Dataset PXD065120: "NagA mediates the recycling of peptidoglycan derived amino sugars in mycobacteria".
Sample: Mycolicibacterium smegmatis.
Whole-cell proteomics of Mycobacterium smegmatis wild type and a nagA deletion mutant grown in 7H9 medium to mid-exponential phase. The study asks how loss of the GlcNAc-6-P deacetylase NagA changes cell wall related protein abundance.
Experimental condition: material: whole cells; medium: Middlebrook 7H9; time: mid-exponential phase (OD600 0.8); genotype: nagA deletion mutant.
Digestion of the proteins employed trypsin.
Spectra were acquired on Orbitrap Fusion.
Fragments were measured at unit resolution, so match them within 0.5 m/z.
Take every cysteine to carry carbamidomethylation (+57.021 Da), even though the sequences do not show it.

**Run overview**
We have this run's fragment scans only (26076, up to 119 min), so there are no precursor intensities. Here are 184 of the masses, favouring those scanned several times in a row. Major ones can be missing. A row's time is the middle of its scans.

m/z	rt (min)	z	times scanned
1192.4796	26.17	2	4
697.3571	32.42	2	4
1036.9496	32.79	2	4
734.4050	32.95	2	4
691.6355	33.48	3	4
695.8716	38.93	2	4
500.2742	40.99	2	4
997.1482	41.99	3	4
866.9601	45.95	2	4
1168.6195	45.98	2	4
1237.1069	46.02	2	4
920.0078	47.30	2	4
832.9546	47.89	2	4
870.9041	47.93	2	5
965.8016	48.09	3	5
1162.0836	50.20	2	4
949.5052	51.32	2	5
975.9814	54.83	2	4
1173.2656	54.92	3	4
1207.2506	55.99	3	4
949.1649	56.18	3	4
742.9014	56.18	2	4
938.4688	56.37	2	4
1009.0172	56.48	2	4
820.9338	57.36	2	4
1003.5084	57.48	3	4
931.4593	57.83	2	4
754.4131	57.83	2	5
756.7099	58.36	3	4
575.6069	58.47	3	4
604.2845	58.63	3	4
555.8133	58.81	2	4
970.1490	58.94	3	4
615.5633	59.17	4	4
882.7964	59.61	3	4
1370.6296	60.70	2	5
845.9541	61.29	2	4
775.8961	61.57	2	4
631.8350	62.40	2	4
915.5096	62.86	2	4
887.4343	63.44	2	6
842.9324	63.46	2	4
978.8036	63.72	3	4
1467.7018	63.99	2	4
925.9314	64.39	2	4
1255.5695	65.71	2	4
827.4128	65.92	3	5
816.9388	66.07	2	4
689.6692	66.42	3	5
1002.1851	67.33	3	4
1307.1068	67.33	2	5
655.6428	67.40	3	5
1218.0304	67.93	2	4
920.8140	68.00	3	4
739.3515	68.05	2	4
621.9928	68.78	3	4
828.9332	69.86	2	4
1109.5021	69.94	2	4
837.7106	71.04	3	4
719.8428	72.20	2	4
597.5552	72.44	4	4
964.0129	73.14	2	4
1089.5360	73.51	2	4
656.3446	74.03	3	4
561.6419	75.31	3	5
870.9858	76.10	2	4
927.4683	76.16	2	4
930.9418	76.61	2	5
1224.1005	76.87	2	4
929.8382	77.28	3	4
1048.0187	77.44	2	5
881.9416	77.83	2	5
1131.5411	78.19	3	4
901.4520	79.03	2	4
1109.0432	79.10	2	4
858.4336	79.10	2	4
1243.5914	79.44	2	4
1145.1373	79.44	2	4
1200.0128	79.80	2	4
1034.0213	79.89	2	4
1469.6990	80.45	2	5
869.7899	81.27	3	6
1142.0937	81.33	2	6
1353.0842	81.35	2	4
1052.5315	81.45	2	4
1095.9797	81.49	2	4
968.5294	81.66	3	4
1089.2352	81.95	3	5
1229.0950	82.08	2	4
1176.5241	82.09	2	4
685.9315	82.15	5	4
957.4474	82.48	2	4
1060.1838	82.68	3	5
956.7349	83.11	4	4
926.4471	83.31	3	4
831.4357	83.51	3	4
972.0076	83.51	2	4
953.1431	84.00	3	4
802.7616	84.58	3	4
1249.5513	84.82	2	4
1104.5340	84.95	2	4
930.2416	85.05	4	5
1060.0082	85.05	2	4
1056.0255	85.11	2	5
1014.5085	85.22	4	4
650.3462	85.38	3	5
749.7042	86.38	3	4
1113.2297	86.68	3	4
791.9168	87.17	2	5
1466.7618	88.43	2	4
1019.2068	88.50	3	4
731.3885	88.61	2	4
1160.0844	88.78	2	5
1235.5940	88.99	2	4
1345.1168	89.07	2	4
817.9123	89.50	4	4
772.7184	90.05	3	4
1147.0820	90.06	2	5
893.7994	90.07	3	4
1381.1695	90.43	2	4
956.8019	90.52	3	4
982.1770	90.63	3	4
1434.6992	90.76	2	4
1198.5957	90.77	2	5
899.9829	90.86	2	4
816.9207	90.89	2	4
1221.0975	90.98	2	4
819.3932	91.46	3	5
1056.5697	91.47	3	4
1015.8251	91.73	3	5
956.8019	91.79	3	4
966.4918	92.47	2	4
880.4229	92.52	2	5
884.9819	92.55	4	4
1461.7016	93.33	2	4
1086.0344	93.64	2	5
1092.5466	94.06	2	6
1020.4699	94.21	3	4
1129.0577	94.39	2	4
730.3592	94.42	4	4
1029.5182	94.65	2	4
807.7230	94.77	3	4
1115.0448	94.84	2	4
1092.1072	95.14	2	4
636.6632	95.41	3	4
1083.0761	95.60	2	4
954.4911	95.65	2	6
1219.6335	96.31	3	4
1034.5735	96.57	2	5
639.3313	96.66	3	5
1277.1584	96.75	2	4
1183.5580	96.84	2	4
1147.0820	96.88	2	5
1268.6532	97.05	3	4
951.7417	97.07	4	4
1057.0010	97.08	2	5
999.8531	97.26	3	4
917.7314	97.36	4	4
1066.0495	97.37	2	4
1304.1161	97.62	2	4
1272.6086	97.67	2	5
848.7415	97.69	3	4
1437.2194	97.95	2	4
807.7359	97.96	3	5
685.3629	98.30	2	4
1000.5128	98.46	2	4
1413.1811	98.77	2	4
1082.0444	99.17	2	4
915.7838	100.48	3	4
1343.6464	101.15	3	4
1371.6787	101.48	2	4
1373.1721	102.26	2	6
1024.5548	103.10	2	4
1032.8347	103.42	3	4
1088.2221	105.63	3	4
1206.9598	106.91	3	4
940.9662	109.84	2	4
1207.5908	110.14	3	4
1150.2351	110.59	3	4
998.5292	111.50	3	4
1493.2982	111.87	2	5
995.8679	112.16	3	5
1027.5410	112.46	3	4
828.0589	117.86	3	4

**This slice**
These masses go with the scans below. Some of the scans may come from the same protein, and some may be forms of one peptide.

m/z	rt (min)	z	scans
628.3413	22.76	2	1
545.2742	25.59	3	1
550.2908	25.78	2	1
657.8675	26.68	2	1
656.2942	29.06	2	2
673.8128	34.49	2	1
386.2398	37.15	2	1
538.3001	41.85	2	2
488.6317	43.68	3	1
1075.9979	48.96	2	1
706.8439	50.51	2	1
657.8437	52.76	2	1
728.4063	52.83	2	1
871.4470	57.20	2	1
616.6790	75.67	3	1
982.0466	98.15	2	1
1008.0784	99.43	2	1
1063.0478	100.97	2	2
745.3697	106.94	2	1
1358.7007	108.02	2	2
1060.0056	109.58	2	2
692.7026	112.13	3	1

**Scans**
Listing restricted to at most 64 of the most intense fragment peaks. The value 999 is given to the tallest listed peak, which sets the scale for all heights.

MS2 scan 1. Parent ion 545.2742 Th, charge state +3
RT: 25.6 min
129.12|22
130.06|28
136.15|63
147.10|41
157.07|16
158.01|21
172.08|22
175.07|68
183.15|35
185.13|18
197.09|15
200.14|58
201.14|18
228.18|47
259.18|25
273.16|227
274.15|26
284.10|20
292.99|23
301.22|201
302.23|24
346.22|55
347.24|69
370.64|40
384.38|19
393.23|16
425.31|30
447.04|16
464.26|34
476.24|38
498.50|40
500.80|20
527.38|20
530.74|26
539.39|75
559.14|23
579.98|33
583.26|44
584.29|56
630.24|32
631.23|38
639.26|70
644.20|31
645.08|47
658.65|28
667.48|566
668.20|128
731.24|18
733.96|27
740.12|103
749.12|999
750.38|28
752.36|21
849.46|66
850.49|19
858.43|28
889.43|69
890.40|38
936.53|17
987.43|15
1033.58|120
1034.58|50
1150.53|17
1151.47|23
Possible identities:
  HYSGRPSPLYEATR	near certain
From: Tryptophan synthase beta chain (trpB, I7G1G4)
Fragment matches:
136.15 → imm Y
175.07 → y1
259.18 → y2-NH3
273.16 → a2
301.22 → b2 or b5^2
347.24 → y3
425.31 → y7^2
476.24 → y4
498.50 → b9^2
579.98 → b10^2
583.26 → b5-H2O
584.29 → b5-NH3
639.26 → y5
667.48 → y12^2
740.12 → y13-H2O^2
749.12 → y13^2
752.36 → y6
849.46 → y7
850.49 → y7 M+1
936.53 → y8
1033.58 → y9
1034.58 → y9 M+1

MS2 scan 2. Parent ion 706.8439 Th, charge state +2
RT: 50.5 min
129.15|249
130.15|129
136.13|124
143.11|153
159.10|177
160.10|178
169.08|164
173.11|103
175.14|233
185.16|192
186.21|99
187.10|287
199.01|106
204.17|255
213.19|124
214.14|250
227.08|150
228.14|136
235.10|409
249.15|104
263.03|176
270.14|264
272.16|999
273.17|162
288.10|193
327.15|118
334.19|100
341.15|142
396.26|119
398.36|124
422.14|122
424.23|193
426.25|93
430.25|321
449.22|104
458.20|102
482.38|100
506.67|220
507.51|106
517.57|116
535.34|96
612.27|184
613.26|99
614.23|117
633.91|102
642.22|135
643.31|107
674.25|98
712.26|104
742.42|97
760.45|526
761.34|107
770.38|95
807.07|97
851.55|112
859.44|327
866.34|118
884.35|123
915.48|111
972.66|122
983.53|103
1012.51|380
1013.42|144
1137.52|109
Possible identities:
  WVEVEHETDLR	toss-up
From: TetR family protein transcriptional regulator (MSMEG_3469, A0QXY5), if the peptide is right
Fragment matches:
175.14 → y1
270.14 → y2-H2O
288.10 → y2
770.38 → y6

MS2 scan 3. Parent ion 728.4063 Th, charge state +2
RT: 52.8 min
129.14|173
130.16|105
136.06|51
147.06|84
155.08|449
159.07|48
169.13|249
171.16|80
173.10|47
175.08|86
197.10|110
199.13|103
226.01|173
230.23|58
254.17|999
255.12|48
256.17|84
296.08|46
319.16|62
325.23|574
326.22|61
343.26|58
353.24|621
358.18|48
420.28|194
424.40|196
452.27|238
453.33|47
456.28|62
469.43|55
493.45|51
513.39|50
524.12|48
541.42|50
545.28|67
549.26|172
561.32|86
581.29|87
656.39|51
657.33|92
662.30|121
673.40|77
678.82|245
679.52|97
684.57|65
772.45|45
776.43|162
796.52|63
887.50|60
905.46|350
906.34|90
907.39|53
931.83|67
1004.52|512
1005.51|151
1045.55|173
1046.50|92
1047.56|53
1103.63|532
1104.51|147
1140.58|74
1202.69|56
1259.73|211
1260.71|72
Possible identities:
  VPGVVVENIETTAK	near certain
From: 3-phosphoshikimate 1-carboxyvinyltransferase (aroA, I7FZ07)
Fragment matches:
129.14 → y1-H2O
147.06 → y1
169.13 → a2
197.10 → b2
254.17 → b3
319.16 → y3
325.23 → a4
353.24 → b4
420.28 → y4
424.40 → a5
452.27 → b5
549.26 → y5
662.30 → y6
678.82 → y13^2
776.43 → y7
887.50 → y8-H2O
905.46 → y8
906.34 → y8 M+1
1004.52 → y9
1005.51 → y9 M+1
1103.63 → y10
1104.51 → y10 M+1
1202.69 → y11
1259.73 → y12
1260.71 → y12 M+1

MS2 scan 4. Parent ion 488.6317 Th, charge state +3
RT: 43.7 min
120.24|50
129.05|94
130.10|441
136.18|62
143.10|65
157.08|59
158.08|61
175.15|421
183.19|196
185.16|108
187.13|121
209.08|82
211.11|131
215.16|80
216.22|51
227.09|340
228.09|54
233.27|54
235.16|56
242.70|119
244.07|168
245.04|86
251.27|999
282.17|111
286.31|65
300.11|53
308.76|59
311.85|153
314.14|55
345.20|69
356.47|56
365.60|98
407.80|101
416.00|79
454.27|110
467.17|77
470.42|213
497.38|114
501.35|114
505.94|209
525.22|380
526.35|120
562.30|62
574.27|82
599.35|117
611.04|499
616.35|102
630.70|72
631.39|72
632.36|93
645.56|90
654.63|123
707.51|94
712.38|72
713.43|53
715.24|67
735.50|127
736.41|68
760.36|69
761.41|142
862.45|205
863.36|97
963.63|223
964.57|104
Possible identities:
  SRPIAPLLDGLRR	near certain
From: 3-phosphoshikimate 1-carboxyvinyltransferase (aroA, I7FZ07)
Fragment matches:
157.08 → y1-H2O
158.08 → y1-NH3
175.15 → y1
244.07 → b2 or y6^3
251.27 → y4^2
308.76 → y5^2
311.85 → b6^2
365.60 → y6^2
407.80 → y11^3
454.27 → b4
470.42 → y8^2
501.35 → y4
505.94 → y9^2
525.22 → b5
526.35 → b5 M+1
562.30 → y10^2
599.35 → y5-NH3
611.04 → y11^2
616.35 → y5
645.56 → b12^2
735.50 → b7
736.41 → b7 M+1
963.63 → b9
964.57 → b9 M+1

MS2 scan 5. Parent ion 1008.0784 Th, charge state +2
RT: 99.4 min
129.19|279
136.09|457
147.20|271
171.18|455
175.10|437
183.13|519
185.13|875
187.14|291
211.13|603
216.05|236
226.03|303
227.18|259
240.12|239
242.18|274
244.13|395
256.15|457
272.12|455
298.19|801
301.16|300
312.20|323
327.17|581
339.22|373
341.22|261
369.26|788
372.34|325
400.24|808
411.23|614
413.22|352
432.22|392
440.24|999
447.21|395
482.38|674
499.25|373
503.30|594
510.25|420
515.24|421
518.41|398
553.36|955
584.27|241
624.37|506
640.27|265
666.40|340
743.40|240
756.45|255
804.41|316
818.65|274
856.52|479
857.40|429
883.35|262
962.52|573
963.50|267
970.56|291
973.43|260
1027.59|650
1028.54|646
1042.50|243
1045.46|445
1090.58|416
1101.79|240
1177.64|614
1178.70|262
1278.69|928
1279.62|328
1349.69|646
Possible identities:
  ALILAALATSQGTSTISGALR	near certain
From: 3-phosphoshikimate 1-carboxyvinyltransferase (aroA, I7FZ07)
Fragment matches:
175.10 → y1
185.13 → b2
298.19 → b3
341.22 → y3-H2O
411.23 → b4
482.38 → b5
503.30 → y5
553.36 → b6
640.27 → y13^2
666.40 → b7
804.41 → y8
962.52 → y10
963.50 → y10 M+1
1090.58 → y11
1177.64 → y12
1178.70 → y12 M+1
1278.69 → y13
1279.62 → y13 M+1
1349.69 → y14

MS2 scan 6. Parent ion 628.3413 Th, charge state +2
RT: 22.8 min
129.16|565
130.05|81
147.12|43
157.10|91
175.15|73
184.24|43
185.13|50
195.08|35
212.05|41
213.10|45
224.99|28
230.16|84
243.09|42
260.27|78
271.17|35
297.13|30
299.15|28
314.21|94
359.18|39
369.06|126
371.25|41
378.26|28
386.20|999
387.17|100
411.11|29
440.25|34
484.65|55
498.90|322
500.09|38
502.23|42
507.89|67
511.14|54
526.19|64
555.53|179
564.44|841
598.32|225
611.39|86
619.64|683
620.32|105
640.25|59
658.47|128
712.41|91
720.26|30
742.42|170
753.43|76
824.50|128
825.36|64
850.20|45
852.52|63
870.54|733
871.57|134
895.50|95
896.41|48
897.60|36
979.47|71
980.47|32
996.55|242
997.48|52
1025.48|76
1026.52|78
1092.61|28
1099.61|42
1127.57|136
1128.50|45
Possible identities:
  RNDPDRLEIK	near certain
From: Large ribosomal subunit protein bL33A (rpmG1, A0QS39)
Fragment matches:
129.16 → a1 or y1-H2O
147.12 → y1
260.27 → y2
271.17 → b2
371.25 → y3-H2O
386.20 → b3
387.17 → b3 M+1
498.90 → b8^2
502.23 → y4
555.53 → b9^2
598.32 → b5
619.64 → parent-H2O^2
658.47 → y5
852.52 → y7-H2O
870.54 → y7
871.57 → y7 M+1
979.47 → b8-NH3
980.47 → b8-NH3 M+1
996.55 → b8
997.48 → b8 M+1
1092.61 → b9-NH3
1099.61 → y9

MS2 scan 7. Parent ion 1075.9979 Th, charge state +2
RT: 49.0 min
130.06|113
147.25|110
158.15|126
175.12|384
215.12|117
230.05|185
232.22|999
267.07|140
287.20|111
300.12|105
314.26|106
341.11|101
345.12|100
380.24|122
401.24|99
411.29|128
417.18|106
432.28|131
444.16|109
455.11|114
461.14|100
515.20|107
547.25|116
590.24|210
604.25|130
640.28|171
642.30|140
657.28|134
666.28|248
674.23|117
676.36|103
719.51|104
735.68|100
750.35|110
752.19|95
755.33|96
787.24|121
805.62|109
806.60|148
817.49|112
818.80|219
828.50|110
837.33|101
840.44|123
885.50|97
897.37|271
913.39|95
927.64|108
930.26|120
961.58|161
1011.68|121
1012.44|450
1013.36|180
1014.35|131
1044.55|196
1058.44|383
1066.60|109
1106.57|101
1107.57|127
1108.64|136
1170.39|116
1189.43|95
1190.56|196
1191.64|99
Possible identities:
  TLPDFPSM[Oxidation]WVDM[Oxidation]LAGEPGR	very likely
From: 3-phosphoshikimate 1-carboxyvinyltransferase (aroA, I7FZ07)
Fragment matches:
158.15 → y1-NH3
175.12 → y1
215.12 → b2
232.22 → y2
515.20 → y5
828.50 → y8-H2O
961.58 → y9
1190.56 → b10
1191.64 → b10 M+1

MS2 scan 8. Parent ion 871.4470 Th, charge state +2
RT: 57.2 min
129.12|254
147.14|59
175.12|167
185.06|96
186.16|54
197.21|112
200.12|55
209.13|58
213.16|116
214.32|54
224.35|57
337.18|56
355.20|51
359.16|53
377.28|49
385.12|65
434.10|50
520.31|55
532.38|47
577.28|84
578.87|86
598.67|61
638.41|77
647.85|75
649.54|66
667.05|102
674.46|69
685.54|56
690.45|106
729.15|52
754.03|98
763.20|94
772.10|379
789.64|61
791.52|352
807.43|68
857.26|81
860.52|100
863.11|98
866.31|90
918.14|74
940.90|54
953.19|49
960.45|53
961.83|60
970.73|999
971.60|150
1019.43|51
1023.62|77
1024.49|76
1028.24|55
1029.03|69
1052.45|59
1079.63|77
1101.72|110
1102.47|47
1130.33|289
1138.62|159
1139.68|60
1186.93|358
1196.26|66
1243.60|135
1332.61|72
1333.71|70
Possible identities:
  AGAPLGHDYAVISLSDR	near certain
From: Cobalamin biosynthesis protein cobIJ (MSMEG_3873, A0QZ26)
Fragment matches:
129.12 → b2
175.12 → y1
200.12 → b3
359.16 → y3-H2O
377.28 → y3
577.28 → y5
638.41 → y11^2
667.05 → y12^2
690.45 → y6
763.20 → y14-H2O^2
772.10 → y14^2
807.43 → y15^2
860.52 → y8
1023.62 → y9
1052.45 → b11
1138.62 → y10
1139.68 → y10 M+1
1332.61 → y12
1333.71 → y12 M+1

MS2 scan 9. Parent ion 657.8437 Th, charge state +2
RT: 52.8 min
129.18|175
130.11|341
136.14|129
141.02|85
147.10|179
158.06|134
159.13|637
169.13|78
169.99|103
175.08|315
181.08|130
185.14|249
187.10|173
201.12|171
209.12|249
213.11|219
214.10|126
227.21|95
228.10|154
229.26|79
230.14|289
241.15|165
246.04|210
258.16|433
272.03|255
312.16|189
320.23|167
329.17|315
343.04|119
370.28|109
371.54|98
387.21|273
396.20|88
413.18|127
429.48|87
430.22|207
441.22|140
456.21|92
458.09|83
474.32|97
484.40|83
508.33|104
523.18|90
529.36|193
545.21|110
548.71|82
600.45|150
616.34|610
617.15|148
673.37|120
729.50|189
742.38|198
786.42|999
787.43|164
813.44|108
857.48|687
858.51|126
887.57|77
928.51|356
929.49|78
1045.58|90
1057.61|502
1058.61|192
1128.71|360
Possible identities:
  WAEAAGISVTPGR	near certain
From: SnoaL-like domain-containing protein (MSMEG_0683, A0QQA3)
Fragment matches:
175.08 → y1
230.14 → a2
258.16 → b2
312.16 → y3-NH3
329.17 → y3
387.21 → b3
429.48 → y9^2
430.22 → y4 or a4
458.09 → b4
529.36 → y5 or b5
616.34 → y6
617.15 → y6 M+1
729.50 → y7
786.42 → y8 or b8
857.48 → y9
858.51 → y9 M+1
928.51 → y10
929.49 → y10 M+1
1057.61 → y11
1058.61 → y11 M+1
1128.71 → y12

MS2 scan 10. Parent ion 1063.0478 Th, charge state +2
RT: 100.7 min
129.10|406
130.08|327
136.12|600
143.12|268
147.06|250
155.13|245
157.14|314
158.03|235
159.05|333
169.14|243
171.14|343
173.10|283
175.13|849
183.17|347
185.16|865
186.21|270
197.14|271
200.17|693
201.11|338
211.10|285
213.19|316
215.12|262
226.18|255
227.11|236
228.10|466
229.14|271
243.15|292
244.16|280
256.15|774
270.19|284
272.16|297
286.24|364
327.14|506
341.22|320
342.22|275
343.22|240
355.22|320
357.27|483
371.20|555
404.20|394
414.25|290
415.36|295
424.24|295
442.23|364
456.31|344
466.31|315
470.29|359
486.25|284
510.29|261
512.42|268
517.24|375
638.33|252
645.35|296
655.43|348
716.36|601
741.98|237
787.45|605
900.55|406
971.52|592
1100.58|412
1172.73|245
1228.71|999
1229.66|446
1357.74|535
Possible identities:
  IAAVDLNAEGAEALAAQLGGDR	near certain
From: D-threitol dehydrogenase (dthD, A0QYC2)
Fragment matches:
157.14 → a2 or y1-H2O
175.13 → y1
185.16 → b2
228.10 → a3
256.15 → b3
272.16 → y2-H2O
355.22 → b4
404.20 → y4
442.23 → a5
470.29 → b5
517.24 → y5
645.35 → y6
716.36 → y7
787.45 → y8
900.55 → y9
971.52 → y10
1100.58 → y11
1228.71 → y13
1229.66 → y13 M+1
1357.74 → y14

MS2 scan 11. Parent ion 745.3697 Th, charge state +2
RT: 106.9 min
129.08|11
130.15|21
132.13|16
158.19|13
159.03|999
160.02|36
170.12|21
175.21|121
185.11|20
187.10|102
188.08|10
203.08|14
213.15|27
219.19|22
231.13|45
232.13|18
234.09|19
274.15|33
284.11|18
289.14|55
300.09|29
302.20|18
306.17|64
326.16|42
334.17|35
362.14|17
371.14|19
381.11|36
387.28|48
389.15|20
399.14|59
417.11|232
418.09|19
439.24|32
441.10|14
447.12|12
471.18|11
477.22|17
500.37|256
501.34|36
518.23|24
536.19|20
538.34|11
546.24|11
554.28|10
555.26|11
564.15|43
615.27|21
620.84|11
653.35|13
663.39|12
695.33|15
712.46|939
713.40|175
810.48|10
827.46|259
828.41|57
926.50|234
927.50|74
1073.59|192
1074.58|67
Possible identities:
  DDWFVDPDILVR	near certain
From: Urea amidolyase related protein (MSMEI_0424, I7F5N2)
Fragment matches:
159.03 → imm W
175.21 → y1
213.15 → b2-H2O
231.13 → b2
274.15 → y2
387.28 → y3
399.14 → b3-H2O
417.11 → b3
418.09 → b3 M+1
500.37 → y4
501.34 → y4 M+1
536.19 → a4
564.15 → b4
615.27 → y5
712.46 → y6
713.40 → y6 M+1
827.46 → y7
828.41 → y7 M+1
926.50 → y8
927.50 → y8 M+1
1073.59 → y9
1074.58 → y9 M+1

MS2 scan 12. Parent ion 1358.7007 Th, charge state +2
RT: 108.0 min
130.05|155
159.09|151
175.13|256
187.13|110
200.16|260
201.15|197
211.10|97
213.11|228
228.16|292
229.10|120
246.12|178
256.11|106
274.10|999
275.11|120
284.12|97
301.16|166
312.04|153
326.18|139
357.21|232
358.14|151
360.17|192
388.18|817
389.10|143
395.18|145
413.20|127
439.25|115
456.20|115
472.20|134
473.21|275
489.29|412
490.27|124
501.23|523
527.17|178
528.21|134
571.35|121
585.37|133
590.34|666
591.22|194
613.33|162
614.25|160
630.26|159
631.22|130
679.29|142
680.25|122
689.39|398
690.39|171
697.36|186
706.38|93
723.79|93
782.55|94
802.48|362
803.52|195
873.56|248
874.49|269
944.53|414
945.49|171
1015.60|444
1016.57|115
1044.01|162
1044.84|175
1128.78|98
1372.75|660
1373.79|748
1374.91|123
Possible identities:
  SWNIEPDLSNSTPFLAAALVTGGTVR	near certain
From: 3-phosphoshikimate 1-carboxyvinyltransferase (aroA, I7FZ07)
Fragment matches:
159.09 → imm W
175.13 → y1
246.12 → a2
256.11 → b2-H2O
274.10 → b2 or y2
357.21 → y3-H2O
360.17 → a3
388.18 → b3
389.10 → b3 M+1
472.20 → y5-NH3
473.21 → a4
489.29 → y5
490.27 → y5 M+1
501.23 → b4
590.34 → y6
591.22 → y6 M+1
613.33 → b5-NH3
630.26 → b5
689.39 → y7
690.39 → y7 M+1
802.48 → y8
803.52 → y8 M+1
873.56 → y9
944.53 → y10
945.49 → y10 M+1
1015.60 → y11
1016.57 → y11 M+1
1044.01 → y21^2
1128.78 → y12
1372.75 → y14

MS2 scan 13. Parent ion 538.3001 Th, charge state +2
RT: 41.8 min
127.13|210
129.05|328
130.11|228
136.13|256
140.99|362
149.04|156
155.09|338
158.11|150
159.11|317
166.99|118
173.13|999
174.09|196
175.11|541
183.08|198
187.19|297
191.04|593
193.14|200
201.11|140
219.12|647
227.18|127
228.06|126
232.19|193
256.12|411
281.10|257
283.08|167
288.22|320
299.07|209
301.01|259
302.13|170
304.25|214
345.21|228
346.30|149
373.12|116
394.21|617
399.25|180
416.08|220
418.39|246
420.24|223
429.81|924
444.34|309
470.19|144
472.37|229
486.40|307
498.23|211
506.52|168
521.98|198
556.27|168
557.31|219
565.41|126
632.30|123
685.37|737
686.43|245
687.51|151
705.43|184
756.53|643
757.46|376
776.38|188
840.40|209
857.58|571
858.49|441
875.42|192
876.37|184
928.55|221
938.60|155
Possible identities:
  M[Oxidation]ATAGAIVGLR	near certain
From: 3-phosphoshikimate 1-carboxyvinyltransferase (aroA, I7FZ07)
Fragment matches:
158.11 → y1-NH3
175.11 → y1
191.04 → a2
201.11 → b2-H2O
219.12 → b2
288.22 → y2
345.21 → y3
373.12 → b4-H2O
420.24 → a5 or y9-H2O^2
444.34 → y4
557.31 → y5
632.30 → b7
685.37 → y7
686.43 → y7 M+1
756.53 → y8
757.46 → y8 M+1
857.58 → y9
928.55 → y10

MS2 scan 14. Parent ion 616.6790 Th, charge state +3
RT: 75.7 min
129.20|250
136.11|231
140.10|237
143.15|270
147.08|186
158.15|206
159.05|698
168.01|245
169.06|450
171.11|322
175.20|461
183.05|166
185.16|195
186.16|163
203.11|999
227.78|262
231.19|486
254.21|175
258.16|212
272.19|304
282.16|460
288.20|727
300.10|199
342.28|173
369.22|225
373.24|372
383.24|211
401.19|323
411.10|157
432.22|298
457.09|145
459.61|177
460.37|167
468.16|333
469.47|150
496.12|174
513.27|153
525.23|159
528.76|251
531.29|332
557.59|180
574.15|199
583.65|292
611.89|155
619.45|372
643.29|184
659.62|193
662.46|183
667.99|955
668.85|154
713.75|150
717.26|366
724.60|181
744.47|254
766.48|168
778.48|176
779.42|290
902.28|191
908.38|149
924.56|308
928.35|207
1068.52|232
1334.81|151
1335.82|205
Possible identities:
  TEGIIPAIESAHAVAGALK	near certain
From: Tryptophan synthase beta chain (trpB, I7G1G4)
Fragment matches:
129.20 → y1-H2O
147.08 → y1
203.11 → a2
231.19 → b2
288.20 → b3
373.24 → a4
383.24 → b4-H2O
401.19 → b4
619.45 → y13^2
667.99 → y14^2
724.60 → y15^2
766.48 → y8
924.56 → y10 or b9
1334.81 → y14

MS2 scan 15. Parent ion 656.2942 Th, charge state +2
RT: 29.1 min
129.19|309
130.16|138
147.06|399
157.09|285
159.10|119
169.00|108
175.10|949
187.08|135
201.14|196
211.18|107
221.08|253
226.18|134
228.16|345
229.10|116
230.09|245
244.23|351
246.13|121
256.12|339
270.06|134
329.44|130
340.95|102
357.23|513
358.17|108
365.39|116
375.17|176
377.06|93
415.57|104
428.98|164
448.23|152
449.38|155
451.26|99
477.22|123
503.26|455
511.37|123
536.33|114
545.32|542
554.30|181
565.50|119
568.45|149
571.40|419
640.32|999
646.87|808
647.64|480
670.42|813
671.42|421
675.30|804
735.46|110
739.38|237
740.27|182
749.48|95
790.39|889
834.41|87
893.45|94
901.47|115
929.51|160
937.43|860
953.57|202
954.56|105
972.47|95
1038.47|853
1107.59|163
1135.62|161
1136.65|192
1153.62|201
Possible identities:
  SSVTFDGDEQAR	near certain
From: 3-phosphoshikimate 1-carboxyvinyltransferase (aroA, I7FZ07)
Fragment matches:
147.06 → a2
157.09 → b2-H2O or y1-H2O
175.10 → y1 or b2
228.16 → y2-H2O
246.13 → y2 or a3
256.12 → b3-H2O
357.23 → b4-H2O
358.17 → b4-H2O M+1
375.17 → b4
503.26 → y4
675.30 → y6
790.39 → y7
937.43 → y8
1038.47 → y9

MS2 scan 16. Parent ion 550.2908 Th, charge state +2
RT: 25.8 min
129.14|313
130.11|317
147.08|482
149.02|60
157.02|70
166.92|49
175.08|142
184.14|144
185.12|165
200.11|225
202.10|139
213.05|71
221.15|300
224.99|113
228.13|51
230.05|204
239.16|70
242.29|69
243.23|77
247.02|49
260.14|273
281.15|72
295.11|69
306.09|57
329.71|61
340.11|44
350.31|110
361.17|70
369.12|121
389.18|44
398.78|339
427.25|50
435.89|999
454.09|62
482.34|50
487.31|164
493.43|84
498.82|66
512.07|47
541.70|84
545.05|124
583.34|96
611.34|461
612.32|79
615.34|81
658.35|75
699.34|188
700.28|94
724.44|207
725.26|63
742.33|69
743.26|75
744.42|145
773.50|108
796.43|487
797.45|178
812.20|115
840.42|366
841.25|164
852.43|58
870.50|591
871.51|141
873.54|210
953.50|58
Compared with scan 6, the neutral mass is about 156.10 Da lighter. Shared peaks include scan 6's y1, y2, y5 and y7. Moved by the same mass: that scan's b3 to 230.05 (b2 here), b8 to 840.42 (b7 here).
Possible identities:
  NDPDRLEIK	near certain
From: Large ribosomal subunit protein bL33A (rpmG1, A0QS39)
Fragment matches:
129.14 → y1-H2O
147.08 → y1
202.10 → a2
213.05 → b2-NH3
230.05 → b2
260.14 → y2
329.71 → y5^2
389.18 → y3
435.89 → y7^2
493.43 → y8^2
658.35 → y5
773.50 → y6
840.42 → b7
841.25 → b7 M+1
852.43 → y7-H2O
870.50 → y7
871.51 → y7 M+1
953.50 → b8

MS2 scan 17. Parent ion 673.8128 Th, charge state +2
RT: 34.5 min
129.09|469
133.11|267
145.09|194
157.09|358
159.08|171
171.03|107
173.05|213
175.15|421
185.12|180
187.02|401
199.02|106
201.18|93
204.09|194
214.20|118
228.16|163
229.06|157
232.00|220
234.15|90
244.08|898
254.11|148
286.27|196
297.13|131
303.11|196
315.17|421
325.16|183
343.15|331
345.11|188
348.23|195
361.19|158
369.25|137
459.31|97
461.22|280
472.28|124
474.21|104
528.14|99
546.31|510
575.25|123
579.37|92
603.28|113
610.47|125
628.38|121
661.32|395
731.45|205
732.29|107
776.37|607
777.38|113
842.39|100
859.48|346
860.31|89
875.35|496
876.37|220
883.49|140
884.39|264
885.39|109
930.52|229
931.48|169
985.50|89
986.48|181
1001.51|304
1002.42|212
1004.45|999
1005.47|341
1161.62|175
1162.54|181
Possible identities:
  DAGVEVDDSVANR	near certain
From: 3-phosphoshikimate 1-carboxyvinyltransferase (aroA, I7FZ07)
Fragment matches:
157.09 → y1-H2O
159.08 → a2
175.15 → y1
187.02 → b2
244.08 → b3
315.17 → a4
325.16 → b4-H2O
343.15 → b4
459.31 → y4
472.28 → b5
546.31 → y5
661.32 → y6
776.37 → y7
777.38 → y7 M+1
875.35 → y8
876.37 → y8 M+1
986.48 → y9-H2O
1004.45 → y9
1005.47 → y9 M+1

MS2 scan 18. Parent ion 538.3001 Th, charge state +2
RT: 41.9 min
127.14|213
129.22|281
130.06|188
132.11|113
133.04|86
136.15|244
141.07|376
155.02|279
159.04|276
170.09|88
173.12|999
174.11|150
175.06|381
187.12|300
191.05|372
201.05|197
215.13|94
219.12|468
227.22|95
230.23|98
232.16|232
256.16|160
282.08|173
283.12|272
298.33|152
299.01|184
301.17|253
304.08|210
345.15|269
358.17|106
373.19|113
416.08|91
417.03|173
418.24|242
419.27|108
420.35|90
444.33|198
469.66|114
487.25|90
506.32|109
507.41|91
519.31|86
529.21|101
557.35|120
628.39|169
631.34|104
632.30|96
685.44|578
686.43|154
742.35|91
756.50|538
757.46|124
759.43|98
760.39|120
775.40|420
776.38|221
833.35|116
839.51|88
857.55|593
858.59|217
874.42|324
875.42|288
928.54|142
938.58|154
The same precursor as scan 13 and at about the same time. The peaks in common include that scan's y1, y3, y4, y5, y7, y8, y9 and y10.
Possible identities:
  M[Oxidation]ATAGAIVGLR	near certain
From: 3-phosphoshikimate 1-carboxyvinyltransferase (aroA, I7FZ07)
Fragment matches:
175.06 → y1
191.05 → a2
201.05 → b2-H2O
219.12 → b2
345.15 → y3
373.19 → b4-H2O
444.33 → y4
519.31 → b6
529.21 → parent-H2O^2
557.35 → y5
628.39 → y6
685.44 → y7
686.43 → y7 M+1
756.50 → y8
757.46 → y8 M+1
839.51 → y9-H2O
857.55 → y9
858.59 → y9 M+1
928.54 → y10

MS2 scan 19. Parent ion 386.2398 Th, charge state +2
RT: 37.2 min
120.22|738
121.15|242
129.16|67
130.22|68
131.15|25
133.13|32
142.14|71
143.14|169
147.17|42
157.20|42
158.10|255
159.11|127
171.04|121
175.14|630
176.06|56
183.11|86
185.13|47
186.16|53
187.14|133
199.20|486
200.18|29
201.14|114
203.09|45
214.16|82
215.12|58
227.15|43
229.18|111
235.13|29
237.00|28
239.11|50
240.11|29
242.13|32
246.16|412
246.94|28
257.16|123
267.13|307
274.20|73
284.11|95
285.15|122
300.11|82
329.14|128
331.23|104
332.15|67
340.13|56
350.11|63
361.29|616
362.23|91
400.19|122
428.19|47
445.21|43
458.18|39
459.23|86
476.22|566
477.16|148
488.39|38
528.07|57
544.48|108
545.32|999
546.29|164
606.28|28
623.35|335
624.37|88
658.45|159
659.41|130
Possible identities:
  IIGLEAR	very likely
From: Tryptophan synthase beta chain (trpB, I7G1G4)
Fragment matches:
157.20 → y1-H2O
158.10 → y1-NH3
175.14 → y1
199.20 → a2
227.15 → b2
229.18 → y2-NH3
246.16 → y2
284.11 → b3
488.39 → y4
545.32 → y5
546.29 → y5 M+1
658.45 → y6

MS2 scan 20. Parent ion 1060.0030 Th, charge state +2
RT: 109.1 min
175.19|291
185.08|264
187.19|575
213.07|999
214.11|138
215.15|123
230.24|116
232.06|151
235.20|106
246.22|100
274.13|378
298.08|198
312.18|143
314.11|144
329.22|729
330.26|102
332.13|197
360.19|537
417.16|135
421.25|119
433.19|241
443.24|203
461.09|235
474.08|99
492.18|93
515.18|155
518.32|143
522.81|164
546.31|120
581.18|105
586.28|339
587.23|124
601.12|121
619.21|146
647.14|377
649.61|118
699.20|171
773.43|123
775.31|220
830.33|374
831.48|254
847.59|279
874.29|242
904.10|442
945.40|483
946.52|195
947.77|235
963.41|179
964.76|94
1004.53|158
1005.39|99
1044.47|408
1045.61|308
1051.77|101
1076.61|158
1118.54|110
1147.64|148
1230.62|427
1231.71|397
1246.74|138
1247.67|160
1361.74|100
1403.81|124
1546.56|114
Compared with scan 7, this peptide measures about 31.99 Da lighter. Recurring here: scan 7's y1, y2 and y5.
Possible identities:
  TLPDFPSMWVDMLAGEPGR	near certain
From: 3-phosphoshikimate 1-carboxyvinyltransferase (aroA, I7FZ07)
Fragment matches:
175.19 → y1
187.19 → a2
232.06 → y2
312.18 → b3
329.22 → y3
515.18 → y5
522.81 → y10^2
546.31 → a5
586.28 → y6
587.23 → y6 M+1
773.43 → y14^2
830.33 → y8
831.48 → y8 M+1
945.40 → y9
946.52 → y9 M+1
1044.47 → y10
1045.61 → y10 M+1
1230.62 → y11
1231.71 → y11 M+1
1361.74 → y12

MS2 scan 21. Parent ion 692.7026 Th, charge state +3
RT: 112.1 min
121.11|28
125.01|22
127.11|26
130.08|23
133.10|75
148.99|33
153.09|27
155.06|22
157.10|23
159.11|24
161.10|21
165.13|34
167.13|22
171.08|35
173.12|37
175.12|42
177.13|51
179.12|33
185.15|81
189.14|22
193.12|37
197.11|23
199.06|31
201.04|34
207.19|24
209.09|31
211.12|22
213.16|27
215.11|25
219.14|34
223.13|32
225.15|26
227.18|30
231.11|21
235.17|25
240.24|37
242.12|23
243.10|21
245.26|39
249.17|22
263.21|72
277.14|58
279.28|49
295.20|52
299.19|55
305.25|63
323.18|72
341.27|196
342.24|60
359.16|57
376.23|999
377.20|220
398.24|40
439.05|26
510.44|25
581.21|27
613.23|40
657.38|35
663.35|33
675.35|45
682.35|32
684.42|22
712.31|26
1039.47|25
Possible identities:
  LVPEALMAVIEEVTAAYEK	very likely
From: Tryptophan synthase beta chain (trpB, I7G1G4)
Fragment matches:
185.15 → a2
213.16 → b2
581.21 → y5
682.35 → y6
1039.47 → y9

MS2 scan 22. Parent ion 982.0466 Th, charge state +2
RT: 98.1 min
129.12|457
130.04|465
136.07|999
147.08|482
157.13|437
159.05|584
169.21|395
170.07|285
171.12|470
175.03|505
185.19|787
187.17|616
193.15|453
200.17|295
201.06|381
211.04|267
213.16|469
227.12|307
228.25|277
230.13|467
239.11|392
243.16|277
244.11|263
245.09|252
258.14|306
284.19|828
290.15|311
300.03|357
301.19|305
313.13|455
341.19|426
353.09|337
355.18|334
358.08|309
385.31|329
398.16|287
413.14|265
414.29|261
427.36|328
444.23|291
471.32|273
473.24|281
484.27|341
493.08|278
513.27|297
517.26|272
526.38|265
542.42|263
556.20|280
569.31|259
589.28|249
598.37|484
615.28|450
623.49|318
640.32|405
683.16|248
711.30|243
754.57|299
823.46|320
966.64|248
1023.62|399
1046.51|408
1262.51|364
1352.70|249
Possible identities:
  VALVTGAASGIGAAIASAYATK	very likely
From: D-threitol dehydrogenase (dthD, A0QYC2)
Fragment matches:
129.12 → y1-H2O
136.07 → imm Y
147.08 → y1
171.12 → b2
284.19 → b3
484.27 → b5
513.27 → a6
569.31 → y12^2
640.32 → y6
711.30 → y7
966.64 → y10
1023.62 → y11

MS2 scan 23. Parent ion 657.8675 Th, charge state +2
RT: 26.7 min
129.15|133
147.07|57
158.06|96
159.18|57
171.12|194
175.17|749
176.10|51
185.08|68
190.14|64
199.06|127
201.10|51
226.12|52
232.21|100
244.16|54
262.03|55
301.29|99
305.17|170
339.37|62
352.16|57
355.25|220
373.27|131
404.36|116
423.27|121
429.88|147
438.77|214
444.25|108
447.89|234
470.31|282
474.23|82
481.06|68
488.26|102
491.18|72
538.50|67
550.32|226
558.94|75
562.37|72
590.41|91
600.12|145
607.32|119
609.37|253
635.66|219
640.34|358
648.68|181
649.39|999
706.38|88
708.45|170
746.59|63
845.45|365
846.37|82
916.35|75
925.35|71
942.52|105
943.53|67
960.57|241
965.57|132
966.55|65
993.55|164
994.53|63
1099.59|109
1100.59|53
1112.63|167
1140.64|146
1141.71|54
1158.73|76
Possible identities:
  VVRDHVTSVFR	near certain
From: SnoaL-like domain-containing protein (MSMEG_0683, A0QQA3)
Fragment matches:
158.06 → y1-NH3
171.12 → a2
175.17 → y1
199.06 → b2
305.17 → y2-NH3 or y5^2
355.25 → b3
404.36 → b7^2 or y3-NH3
423.27 → y7^2
447.89 → b8^2
470.31 → b4
558.94 → y9^2
590.41 → b5-NH3
607.32 → b5
609.37 → y5
706.38 → b6
708.45 → y6
845.45 → y7
846.37 → y7 M+1
942.52 → y8-H2O
960.57 → y8
965.57 → a9
993.55 → b9
994.53 → b9 M+1
1099.59 → y9-NH3
1100.59 → y9-NH3 M+1
1112.63 → a10
1140.64 → b10
1141.71 → b10 M+1

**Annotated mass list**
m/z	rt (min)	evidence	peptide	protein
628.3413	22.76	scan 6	RNDPDRLEIK	rpmG1
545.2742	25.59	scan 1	HYSGRPSPLYEATR	trpB
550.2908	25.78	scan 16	NDPDRLEIK	rpmG1
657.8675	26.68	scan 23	VVRDHVTSVFR	SnoaL-like domain-containing protein (A0QQA3)
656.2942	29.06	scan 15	SSVTFDGDEQAR	aroA
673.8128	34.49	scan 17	DAGVEVDDSVANR	aroA
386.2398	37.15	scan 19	IIGLEAR	trpB
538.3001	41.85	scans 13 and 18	M[Oxidation]ATAGAIVGLR	aroA
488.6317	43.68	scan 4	SRPIAPLLDGLRR	aroA
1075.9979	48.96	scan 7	TLPDFPSM[Oxidation]WVDM[Oxidation]LAGEPGR	aroA
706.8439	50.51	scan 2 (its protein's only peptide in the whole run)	WVEVEHETDLR (only a guess)	TetR family protein transcriptional regulator (A0QXY5), if the peptide is right (rests on one peptide)
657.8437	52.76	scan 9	WAEAAGISVTPGR	SnoaL-like domain-containing protein (A0QQA3)
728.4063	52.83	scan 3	VPGVVVENIETTAK	aroA
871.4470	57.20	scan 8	AGAPLGHDYAVISLSDR	Cobalamin biosynthesis protein cobIJ (A0QZ26)
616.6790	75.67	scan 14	TEGIIPAIESAHAVAGALK	trpB
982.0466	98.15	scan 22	VALVTGAASGIGAAIASAYATK	dthD
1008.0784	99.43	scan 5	ALILAALATSQGTSTISGALR	aroA
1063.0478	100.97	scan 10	IAAVDLNAEGAEALAAQLGGDR	dthD
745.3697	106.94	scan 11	DDWFVDPDILVR	Urea amidolyase related protein (I7F5N2)
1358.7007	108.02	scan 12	SWNIEPDLSNSTPFLAAALVTGGTVR	aroA
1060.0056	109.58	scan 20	TLPDFPSMWVDMLAGEPGR	aroA
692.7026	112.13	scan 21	LVPEALMAVIEEVTAAYEK	trpB

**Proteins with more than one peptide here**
- Scans 1, 14, 19 and 21: 4 peptides of Tryptophan synthase beta chain (trpB, I7G1G4). These scans cover residues 37-55, 72-85, 229-235 and 364-382 of its 425 residues.
- Scans 3, 4, 5, 7, 12, 13, 15, 17, 18 and 20: 8 peptides of 3-phosphoshikimate 1-carboxyvinyltransferase (aroA, I7FZ07). These scans cover residues 44-64, 127-151, 225-237, 249-274 and 402-445 of its 449 residues.
- Scans 6 and 16: 2 peptides of Large ribosomal subunit protein bL33A (rpmG1, A0QS39). These scans cover residues 30-39 of its 55 residues.
- Scans 9 and 23: 2 peptides of SnoaL-like domain-containing protein (MSMEG_0683, A0QQA3). These scans cover residues 50-62 and 92-102 of its 122 residues.
- Scans 10 and 22: 2 peptides of D-threitol dehydrogenase (dthD, A0QYC2). These scans cover residues 19-40 and 44-65 of its 260 residues.